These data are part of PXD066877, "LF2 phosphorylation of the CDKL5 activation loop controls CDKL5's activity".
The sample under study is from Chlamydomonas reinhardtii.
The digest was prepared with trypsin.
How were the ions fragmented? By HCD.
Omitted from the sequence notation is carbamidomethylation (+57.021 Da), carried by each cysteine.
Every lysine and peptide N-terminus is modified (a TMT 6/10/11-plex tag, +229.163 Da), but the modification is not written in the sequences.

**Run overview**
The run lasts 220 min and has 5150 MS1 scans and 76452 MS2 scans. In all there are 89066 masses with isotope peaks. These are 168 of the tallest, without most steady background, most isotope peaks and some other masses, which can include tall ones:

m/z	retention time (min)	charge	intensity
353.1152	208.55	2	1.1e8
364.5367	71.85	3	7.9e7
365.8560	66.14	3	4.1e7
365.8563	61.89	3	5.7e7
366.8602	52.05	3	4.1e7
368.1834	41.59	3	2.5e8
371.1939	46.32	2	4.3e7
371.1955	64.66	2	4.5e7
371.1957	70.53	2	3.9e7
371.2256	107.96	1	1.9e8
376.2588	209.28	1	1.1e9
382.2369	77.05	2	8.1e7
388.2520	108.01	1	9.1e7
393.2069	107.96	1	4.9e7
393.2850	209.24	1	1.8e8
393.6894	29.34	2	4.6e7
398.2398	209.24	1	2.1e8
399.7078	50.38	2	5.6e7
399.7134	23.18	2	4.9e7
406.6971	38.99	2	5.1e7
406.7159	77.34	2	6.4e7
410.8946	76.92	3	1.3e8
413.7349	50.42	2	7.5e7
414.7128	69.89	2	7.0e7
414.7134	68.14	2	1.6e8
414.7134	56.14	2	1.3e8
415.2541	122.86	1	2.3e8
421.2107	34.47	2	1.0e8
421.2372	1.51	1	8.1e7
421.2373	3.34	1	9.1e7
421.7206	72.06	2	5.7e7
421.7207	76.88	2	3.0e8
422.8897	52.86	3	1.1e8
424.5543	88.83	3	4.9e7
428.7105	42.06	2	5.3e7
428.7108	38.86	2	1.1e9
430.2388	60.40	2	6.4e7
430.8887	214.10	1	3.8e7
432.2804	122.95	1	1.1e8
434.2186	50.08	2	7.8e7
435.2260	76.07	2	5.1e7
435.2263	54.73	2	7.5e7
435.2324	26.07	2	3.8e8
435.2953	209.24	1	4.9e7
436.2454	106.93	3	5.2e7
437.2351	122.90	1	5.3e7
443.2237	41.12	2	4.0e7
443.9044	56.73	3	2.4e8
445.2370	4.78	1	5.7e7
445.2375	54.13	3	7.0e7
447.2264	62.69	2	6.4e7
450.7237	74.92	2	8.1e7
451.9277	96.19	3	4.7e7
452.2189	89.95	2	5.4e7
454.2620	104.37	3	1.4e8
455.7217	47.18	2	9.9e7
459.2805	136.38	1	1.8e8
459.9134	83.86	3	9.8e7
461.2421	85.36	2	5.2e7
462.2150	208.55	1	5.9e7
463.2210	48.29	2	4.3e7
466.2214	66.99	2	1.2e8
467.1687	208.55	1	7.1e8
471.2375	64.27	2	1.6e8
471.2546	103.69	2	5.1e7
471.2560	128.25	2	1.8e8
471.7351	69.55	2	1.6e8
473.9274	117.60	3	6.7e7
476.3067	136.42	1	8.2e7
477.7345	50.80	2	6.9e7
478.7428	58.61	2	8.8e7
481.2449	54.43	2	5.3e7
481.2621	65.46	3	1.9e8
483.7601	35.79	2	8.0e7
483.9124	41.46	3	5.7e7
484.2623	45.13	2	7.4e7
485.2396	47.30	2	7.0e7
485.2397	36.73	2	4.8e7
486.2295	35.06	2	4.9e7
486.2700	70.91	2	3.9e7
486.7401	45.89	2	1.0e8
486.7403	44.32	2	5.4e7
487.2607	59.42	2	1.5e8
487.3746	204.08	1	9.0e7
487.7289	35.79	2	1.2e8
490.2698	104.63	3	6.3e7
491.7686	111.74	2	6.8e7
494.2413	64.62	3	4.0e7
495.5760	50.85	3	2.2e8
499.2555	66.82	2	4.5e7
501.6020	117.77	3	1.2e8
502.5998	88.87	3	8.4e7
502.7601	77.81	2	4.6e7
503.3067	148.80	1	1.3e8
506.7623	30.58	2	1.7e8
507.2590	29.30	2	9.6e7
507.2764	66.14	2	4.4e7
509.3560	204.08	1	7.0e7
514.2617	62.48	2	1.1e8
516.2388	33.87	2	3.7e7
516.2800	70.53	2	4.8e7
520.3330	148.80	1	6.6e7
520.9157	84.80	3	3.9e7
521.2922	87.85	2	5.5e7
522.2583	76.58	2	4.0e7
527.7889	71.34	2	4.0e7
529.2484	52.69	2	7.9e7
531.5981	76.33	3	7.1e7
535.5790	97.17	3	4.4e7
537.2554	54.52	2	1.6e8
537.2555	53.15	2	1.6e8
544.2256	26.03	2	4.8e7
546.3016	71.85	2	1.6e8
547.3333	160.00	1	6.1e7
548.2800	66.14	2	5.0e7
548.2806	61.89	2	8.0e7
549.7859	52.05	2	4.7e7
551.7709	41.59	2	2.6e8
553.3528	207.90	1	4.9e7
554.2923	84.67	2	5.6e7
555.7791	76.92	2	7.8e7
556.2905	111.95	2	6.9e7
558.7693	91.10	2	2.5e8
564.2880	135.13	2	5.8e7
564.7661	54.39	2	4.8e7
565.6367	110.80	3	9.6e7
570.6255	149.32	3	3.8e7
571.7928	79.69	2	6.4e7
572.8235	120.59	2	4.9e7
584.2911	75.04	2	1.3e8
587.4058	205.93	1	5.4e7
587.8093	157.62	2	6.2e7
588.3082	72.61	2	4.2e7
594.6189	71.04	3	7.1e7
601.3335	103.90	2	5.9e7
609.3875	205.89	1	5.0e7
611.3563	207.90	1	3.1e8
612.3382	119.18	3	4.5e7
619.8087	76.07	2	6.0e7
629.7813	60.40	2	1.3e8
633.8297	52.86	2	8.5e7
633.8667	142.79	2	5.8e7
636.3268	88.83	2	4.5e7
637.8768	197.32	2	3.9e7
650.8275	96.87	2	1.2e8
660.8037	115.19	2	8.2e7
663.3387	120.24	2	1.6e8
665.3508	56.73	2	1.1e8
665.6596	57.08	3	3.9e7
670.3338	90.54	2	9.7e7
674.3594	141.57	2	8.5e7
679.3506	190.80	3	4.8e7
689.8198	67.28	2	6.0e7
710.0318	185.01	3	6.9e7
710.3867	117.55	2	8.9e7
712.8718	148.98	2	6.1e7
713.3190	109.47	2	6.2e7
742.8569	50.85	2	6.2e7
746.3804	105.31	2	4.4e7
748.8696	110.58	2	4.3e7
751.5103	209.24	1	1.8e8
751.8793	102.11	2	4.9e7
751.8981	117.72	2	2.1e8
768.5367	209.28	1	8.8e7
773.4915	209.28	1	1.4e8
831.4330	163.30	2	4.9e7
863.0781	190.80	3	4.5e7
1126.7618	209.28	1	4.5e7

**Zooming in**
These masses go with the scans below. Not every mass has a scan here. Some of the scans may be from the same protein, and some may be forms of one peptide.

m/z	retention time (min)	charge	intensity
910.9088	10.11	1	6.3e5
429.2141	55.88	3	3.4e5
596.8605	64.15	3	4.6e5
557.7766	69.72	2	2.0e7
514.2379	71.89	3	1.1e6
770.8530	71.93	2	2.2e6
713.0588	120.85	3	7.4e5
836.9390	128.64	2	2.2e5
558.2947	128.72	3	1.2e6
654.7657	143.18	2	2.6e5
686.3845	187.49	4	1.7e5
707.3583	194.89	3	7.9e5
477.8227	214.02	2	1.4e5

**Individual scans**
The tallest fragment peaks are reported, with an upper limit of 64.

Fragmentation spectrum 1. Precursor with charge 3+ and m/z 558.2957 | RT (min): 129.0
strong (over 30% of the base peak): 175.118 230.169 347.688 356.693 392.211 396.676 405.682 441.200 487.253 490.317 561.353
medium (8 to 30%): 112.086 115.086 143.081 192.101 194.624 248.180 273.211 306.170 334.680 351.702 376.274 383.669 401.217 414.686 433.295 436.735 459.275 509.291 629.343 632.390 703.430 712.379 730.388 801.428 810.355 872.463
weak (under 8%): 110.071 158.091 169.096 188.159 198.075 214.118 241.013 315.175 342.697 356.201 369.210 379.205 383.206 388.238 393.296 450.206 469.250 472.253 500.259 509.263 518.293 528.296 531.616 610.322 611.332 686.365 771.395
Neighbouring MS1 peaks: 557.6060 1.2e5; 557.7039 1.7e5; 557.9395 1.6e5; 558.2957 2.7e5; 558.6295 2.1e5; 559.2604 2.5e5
Annotation: 214.118 internal AAA, 230.169 intact tag, 376.274 y1+, 388.238 b2+, 433.295 y2+, 459.275 b3+, 490.317 y3+, 528.296 b4-H3PO4+, 561.353 y4+, 629.343 b5-H3PO4+, 632.390 y5+, 703.430 y6+, 730.388 b6-H3PO4+, 801.428 b7-H3PO4+, 810.355 b6-H2O+, 872.463 b8-H3PO4+
Top hit: SAAS[Phospho]TTAAAAAGGK (highly likely)
Protein: TRP-like ion channel (CHLRE_10g452950v5, Q0Z852)

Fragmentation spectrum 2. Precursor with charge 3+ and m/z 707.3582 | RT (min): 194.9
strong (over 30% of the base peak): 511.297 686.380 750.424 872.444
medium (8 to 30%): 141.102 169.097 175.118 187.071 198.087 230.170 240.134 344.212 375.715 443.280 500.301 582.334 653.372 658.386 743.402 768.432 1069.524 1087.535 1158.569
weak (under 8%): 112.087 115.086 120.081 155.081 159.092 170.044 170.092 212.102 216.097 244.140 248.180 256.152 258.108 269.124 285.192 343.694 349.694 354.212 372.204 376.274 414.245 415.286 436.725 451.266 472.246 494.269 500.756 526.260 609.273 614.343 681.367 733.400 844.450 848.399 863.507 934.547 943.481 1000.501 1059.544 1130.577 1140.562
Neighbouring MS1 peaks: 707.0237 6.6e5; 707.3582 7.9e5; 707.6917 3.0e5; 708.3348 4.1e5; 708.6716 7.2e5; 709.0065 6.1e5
Annotation: 112.087 imm. R-NH3, 141.102 internal PA-CO, 155.081 internal PG, 159.092 imm. W, 169.097 internal PA, 175.118 y1+, 187.071 internal GE, 198.087 internal AGS-H2O, 216.097 internal AGS, 230.170 intact tag, 240.134 internal PAA, 244.140 y2-H3PO4+, 256.152 y5-H3PO4++, 258.108 internal GEA, 344.212 b1+, 375.715 y8-H3PO4++, 414.245 y4-H3PO4+, 415.286 a2+, 443.280 b2+, 472.246 y9-H2O++, 500.301 b3+, 511.297 y5-H3PO4+, 582.334 y6-H3PO4+, 609.273 y5+, 653.372 y7-H3PO4+, 658.386 a4+, 686.380 b4+, 743.402 b5+, 750.424 y8-H3PO4+, 844.450 a6+, 848.399 y8+, 863.507 y9-H3PO4+, 872.444 b6+, 934.547 y10-H3PO4+, 943.481 b7+, 1000.501 b8+, 1059.544 a9+, 1069.524 b9-H2O+, 1087.535 b9+, 1130.577 a10+, 1140.562 b10-H2O+, 1158.569 b10+
Top hit: NVGWGEAGSALPAAPGLS[Phospho]R via the M+1 peak (almost certain)
Protein: Uncharacterized protein (CHLRE_06g270800v5, A0A2K3DNB3)

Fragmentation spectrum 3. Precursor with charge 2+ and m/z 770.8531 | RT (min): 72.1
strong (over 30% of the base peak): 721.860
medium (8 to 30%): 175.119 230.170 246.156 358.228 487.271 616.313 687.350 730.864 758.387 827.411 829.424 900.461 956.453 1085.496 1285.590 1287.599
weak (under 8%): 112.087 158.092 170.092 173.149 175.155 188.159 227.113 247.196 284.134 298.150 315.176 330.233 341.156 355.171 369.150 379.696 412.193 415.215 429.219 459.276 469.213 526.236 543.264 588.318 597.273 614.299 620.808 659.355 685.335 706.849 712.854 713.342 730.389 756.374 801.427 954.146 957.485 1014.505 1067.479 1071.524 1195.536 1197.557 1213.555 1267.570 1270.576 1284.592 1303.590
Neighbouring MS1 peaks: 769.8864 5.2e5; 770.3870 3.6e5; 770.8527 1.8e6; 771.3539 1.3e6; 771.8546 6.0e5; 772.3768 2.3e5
Annotation: 112.087 imm. R-NH3, 158.092 y1-NH3+, 175.119 y1+, 230.170 intact tag, 246.156 y2+, 315.176 y3-H3PO4+, 330.233 a1+, 358.228 b1+, 429.219 y5-H3PO4+, 459.276 a2+, 487.271 b2+, 543.264 y7-H3PO4+, 588.318 a3+, 614.299 y8-H3PO4+, 616.313 b3+, 659.355 a4+, 685.335 y9-H3PO4+, 687.350 b4+, 721.860 precursor-H3PO4++, 730.389 a5+, 756.374 y10-H3PO4+, 758.387 b5+, 801.427 a6+, 827.411 y11-H3PO4+, 829.424 b6+, 900.461 b7+, 956.453 y12-H3PO4+, 957.485 b8+, 1014.505 b9+, 1071.524 b10+, 1085.496 y13-H3PO4+
Top hit: QEEAAAAGGGGS[Phospho]AR (almost certain)
Protein: TRP-like ion channel (CHLRE_10g452950v5, Q0Z852)

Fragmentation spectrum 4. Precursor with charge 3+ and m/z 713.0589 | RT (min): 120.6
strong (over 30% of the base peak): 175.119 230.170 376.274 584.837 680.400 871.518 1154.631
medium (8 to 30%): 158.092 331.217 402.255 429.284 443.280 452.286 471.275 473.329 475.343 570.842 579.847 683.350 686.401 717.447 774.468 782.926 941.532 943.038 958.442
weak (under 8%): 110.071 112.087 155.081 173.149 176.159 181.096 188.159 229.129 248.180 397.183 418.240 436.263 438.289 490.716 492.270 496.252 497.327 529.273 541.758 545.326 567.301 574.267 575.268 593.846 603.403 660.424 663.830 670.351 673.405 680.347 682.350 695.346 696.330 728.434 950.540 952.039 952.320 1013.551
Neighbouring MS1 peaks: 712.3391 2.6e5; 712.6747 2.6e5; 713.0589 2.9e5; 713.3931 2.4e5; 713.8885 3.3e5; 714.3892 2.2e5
Annotation: 155.081 internal PG, 230.170 intact tag, 331.217 b1+, 376.274 y1+, 397.183 internal PGGGGA, 402.255 b2+, 436.263 y8++, 443.280 b5-H3PO4++, 471.275 b3-H3PO4+, 475.343 y2+, 492.270 b5++, 584.837 b8-H3PO4++, 603.403 y4+, 660.424 y5+, 680.400 precursor-H3PO4+++, 682.350 b9++, 717.447 y6+, 774.468 y7+, 782.926 b14-H3PO4++, 871.518 y8+, 1154.631 y11+
Top hit: TAS[Phospho]GKPGEPGGGGAVK (almost certain)
Protein: TRP-like ion channel (CHLRE_10g452950v5, Q0Z852)

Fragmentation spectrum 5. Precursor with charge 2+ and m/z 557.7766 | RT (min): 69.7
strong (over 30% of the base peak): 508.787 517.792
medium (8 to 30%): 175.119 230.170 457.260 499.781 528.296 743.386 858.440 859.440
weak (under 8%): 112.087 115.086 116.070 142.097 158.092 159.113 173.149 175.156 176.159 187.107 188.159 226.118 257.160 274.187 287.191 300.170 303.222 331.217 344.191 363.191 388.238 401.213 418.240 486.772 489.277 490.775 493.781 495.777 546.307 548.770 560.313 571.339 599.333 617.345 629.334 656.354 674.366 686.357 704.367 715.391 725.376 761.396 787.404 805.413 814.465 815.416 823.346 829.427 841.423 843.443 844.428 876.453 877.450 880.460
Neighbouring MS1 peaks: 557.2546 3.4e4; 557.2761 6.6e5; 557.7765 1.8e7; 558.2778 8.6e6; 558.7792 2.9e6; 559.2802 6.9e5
Annotation: 112.087 imm. R-NH3, 158.092 y1-NH3+, 159.113 internal SV-CO, 175.119 y1+, 187.107 internal SV, 230.170 intact tag, 257.160 y2-NH3+, 274.187 y2+, 303.222 a1+, 331.217 b1+, 344.191 y3-NH3+, 388.238 b2+, 401.213 y4-NH3+, 418.240 y4+, 457.260 b3-H3PO4+, 489.277 y5+, 508.787 precursor-H3PO4++, 528.296 b4-H3PO4+, 548.770 precursor-H2O++, 560.313 y6+, 599.333 b5-H3PO4+, 629.334 y7-H3PO4+, 656.354 b6-H3PO4+, 686.357 y8-H3PO4+, 743.386 b7-H3PO4+, 823.346 b7-H2O+
Top hit: TGS[Phospho]AAGSVR (almost certain)
Protein: Uncharacterized protein (CHLRE_06g270800v5, A0A2K3DNB3)

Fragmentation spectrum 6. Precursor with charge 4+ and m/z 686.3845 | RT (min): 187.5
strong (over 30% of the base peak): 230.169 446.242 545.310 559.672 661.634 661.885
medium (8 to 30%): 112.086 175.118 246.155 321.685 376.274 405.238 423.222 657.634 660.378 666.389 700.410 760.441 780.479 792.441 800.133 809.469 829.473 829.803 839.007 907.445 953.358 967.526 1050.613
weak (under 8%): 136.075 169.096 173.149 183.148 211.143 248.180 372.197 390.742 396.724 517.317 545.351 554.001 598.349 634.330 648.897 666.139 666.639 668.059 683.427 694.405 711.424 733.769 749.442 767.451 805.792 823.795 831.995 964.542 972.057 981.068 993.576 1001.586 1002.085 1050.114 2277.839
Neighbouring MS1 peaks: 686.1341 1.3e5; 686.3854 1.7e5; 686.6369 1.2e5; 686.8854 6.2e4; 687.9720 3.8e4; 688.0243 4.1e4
Annotation: no ion series assigned
Top hit: unidentified

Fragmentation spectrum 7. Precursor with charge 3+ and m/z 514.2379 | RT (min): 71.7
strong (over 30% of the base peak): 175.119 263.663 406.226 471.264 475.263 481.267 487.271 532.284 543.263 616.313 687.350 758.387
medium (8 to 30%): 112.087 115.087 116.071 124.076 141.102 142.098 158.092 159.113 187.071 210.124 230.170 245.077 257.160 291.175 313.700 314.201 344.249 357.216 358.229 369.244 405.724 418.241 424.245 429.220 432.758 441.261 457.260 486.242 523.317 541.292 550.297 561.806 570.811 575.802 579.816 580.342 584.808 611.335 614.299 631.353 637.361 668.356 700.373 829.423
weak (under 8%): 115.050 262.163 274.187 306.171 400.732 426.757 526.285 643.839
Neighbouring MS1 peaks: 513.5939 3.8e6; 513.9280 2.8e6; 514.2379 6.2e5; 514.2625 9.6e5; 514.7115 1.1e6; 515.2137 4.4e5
The same neutral mass as scan 3, at another charge and at about the same time. The peaks in common include scan 3's b1+, b2+, b3+, b4+, b5+, b6+ and y1+.
Annotation: 112.087 imm. R-NH3, 158.092 y1-NH3+, 175.119 y1+, 230.170 intact tag, 358.229 b1+, 429.220 y5-H3PO4+, 486.242 y6-H3PO4+, 487.271 b2+, 543.263 y7-H3PO4+, 614.299 y8-H3PO4+, 616.313 b3+, 687.350 b4+, 758.387 b5+, 829.423 b6+
Top hit: QEEAAAAGGGGS[Phospho]AR (almost certain)
Protein: TRP-like ion channel (CHLRE_10g452950v5, Q0Z852)

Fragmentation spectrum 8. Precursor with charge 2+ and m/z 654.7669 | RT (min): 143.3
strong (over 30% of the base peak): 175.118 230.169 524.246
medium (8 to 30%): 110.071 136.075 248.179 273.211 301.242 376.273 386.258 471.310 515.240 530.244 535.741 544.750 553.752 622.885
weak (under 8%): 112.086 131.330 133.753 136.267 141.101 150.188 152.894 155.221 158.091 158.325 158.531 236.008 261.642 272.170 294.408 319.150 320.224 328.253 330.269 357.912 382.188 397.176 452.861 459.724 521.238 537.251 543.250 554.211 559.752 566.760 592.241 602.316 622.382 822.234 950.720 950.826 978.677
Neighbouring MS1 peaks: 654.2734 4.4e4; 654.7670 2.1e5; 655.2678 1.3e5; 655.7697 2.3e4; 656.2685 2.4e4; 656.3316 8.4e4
Annotation: no ion series assigned
Top hit: unidentified

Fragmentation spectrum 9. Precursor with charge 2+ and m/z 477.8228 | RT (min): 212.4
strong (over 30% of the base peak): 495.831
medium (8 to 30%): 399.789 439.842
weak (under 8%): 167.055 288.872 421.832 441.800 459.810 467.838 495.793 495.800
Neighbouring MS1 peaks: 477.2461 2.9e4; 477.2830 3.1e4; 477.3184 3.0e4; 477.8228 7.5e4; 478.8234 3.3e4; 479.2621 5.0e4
Annotation: no ion series assigned
Top hit: no confident match

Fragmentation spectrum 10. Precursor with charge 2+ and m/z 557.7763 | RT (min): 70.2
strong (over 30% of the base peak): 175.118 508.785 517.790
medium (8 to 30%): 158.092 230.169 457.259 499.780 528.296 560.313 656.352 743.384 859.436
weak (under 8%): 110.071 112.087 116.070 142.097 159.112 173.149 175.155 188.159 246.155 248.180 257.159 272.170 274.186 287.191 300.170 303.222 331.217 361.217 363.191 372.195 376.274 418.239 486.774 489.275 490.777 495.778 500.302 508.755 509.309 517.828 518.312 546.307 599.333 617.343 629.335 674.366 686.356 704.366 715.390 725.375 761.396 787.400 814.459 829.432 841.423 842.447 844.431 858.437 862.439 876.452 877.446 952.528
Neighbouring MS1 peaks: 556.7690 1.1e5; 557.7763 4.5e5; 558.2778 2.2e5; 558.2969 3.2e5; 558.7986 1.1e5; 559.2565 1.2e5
The same precursor as scan 5. Recurring here: that scan's b1+, y1+, y2+, y4+, y5+ and y6+.
Annotation: 112.087 imm. R-NH3, 158.092 y1-NH3+, 175.118 y1+, 230.169 intact tag, 257.159 y2-NH3+, 274.186 y2+, 303.222 a1+, 331.217 b1+, 361.217 y3+, 418.239 y4+, 457.259 b3-H3PO4+, 489.275 y5+, 508.785 precursor-H3PO4++, 528.296 b4-H3PO4+, 560.313 y6+, 599.333 b5-H3PO4+, 629.335 y7-H3PO4+, 656.352 b6-H3PO4+, 686.356 y8-H3PO4+, 743.384 b7-H3PO4+, 842.447 b8-H3PO4+
Top hit: TGS[Phospho]AAGSVR (highly likely)
Protein: Uncharacterized protein (CHLRE_06g270800v5, A0A2K3DNB3)

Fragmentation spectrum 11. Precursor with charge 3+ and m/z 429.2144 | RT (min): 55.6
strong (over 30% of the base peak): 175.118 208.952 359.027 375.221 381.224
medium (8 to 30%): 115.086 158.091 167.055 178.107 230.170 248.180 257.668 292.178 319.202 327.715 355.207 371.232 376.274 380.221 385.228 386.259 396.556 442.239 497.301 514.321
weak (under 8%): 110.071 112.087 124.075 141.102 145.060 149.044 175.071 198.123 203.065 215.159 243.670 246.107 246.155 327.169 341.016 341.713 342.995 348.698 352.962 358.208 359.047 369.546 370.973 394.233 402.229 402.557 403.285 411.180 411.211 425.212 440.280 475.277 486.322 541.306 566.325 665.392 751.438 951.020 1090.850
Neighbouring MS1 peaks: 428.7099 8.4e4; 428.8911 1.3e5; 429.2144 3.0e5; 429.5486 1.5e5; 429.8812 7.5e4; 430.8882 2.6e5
Annotation: no ion series assigned
Top hit: no reliable match

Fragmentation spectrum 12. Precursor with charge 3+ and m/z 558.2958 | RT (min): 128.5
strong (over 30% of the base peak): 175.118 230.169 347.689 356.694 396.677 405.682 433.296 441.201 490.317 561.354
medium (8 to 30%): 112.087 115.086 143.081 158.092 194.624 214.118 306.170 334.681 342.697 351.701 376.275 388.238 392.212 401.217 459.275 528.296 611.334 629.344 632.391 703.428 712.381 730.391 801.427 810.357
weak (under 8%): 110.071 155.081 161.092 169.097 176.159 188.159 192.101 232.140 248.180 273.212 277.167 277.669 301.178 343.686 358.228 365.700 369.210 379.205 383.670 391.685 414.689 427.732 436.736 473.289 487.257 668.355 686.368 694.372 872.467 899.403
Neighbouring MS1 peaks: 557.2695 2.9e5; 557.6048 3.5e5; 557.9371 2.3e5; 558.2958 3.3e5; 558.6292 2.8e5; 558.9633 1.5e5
Same precursor as scan 1. Recurring here: that scan's b2+, b3+, y1+, y2+, y3+, y4+, y5+ and y6+.
Annotation: 214.118 internal AAA, 230.169 intact tag, 376.275 y1+, 388.238 b2+, 433.296 y2+, 459.275 b3+, 473.289 y3-NH3+, 490.317 y3+, 528.296 b4-H3PO4+, 561.354 y4+, 629.344 b5-H3PO4+, 632.391 y5+, 703.428 y6+, 730.391 b6-H3PO4+, 801.427 b7-H3PO4+, 810.357 b6-H2O+, 872.467 b8-H3PO4+, 899.403 b7+
Top hit: SAAS[Phospho]TTAAAAAGGK (highly likely); alternatively SAAST[Phospho]TAAAAAGGK (less likely)
Positional isomers that this scan does not fully resolve.
Protein: TRP-like ion channel (CHLRE_10g452950v5, Q0Z852)

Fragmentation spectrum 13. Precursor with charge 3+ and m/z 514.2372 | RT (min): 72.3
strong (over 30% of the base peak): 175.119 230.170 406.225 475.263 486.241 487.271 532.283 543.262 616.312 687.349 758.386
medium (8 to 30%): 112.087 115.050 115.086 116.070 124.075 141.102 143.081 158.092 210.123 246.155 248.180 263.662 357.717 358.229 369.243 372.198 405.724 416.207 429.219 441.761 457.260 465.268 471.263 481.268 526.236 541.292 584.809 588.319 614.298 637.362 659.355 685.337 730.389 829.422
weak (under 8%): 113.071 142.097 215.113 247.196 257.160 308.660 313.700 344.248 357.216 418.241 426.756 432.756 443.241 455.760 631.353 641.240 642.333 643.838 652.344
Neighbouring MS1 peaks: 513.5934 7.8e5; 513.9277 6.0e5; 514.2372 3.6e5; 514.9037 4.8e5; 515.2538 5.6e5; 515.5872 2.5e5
The same neutral mass as scan 3, at another charge and at about the same time. Shared peaks include that scan's b1+, b2+, b3+, b4+, b5+, b6+, y1+ and y2+.
Annotation: 112.087 imm. R-NH3, 115.050 internal GG, 115.086 internal AA-CO, 143.081 internal AA, 158.092 y1-NH3+, 175.119 y1+, 215.113 y5-H3PO4++, 230.170 intact tag, 246.155 y2+, 358.229 b1+, 372.198 y4-H3PO4+, 429.219 y5-H3PO4+, 486.241 y6-H3PO4+, 487.271 b2+, 543.262 y7-H3PO4+, 588.319 a3+, 614.298 y8-H3PO4+, 616.312 b3+, 641.240 y7+, 659.355 a4+, 685.337 y9-H3PO4+, 687.349 b4+, 730.389 a5+, 758.386 b5+, 829.422 b6+
Top hit: QEEAAAAGGGGS[Phospho]AR (almost certain)
Protein: TRP-like ion channel (CHLRE_10g452950v5, Q0Z852)

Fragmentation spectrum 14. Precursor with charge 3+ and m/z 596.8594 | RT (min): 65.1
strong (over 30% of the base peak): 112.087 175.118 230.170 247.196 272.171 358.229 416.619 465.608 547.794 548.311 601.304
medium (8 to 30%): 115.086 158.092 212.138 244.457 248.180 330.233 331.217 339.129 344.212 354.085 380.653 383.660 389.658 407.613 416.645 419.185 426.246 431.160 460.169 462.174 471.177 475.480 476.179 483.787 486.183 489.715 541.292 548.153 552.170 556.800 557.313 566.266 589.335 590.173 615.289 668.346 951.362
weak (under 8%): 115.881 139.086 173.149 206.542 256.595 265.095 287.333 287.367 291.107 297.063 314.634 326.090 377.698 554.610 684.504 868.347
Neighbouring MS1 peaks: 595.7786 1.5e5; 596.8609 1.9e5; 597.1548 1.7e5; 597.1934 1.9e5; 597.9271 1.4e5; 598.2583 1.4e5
Annotation: no ion series assigned
Top hit: no peptide assigned

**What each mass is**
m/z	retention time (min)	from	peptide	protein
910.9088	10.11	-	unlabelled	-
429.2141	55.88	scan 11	unlabelled	-
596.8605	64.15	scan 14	unlabelled	-
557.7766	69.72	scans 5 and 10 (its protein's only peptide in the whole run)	TGS[Phospho]AAGSVR	Uncharacterized protein (A0A2K3DNB3) (rests on one peptide)
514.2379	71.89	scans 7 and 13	QEEAAAAGGGGS[Phospho]AR	TRP-like ion channel (Q0Z852)
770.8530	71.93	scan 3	QEEAAAAGGGGS[Phospho]AR	TRP-like ion channel (Q0Z852)
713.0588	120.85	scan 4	TAS[Phospho]GKPGEPGGGGAVK	TRP-like ion channel (Q0Z852)
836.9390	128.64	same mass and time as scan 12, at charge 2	SAAS[Phospho]TTAAAAAGGK (site uncertain)	TRP-like ion channel (Q0Z852)
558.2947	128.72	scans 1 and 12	SAAS[Phospho]TTAAAAAGGK	TRP-like ion channel (Q0Z852)
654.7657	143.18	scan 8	unlabelled	-
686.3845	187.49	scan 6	unlabelled	-
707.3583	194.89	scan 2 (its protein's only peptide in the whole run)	NVGWGEAGSALPAAPGLS[Phospho]R via the M+1 peak	Uncharacterized protein (A0A2K3DNB3) (rests on one peptide)
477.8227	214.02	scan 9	unlabelled	-

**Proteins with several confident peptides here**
- Scans 1, 3, 4, 7, 12 and 13: 3 peptides of TRP-like ion channel (CHLRE_10g452950v5, Q0Z852). These scans cover residues 251-264 and 297-326 of its 901 residues.
- Scans 2, 5 and 10: 2 peptides of Uncharacterized protein (CHLRE_06g270800v5, A0A2K3DNB3). These scans cover residues 432-459 of its 465 residues.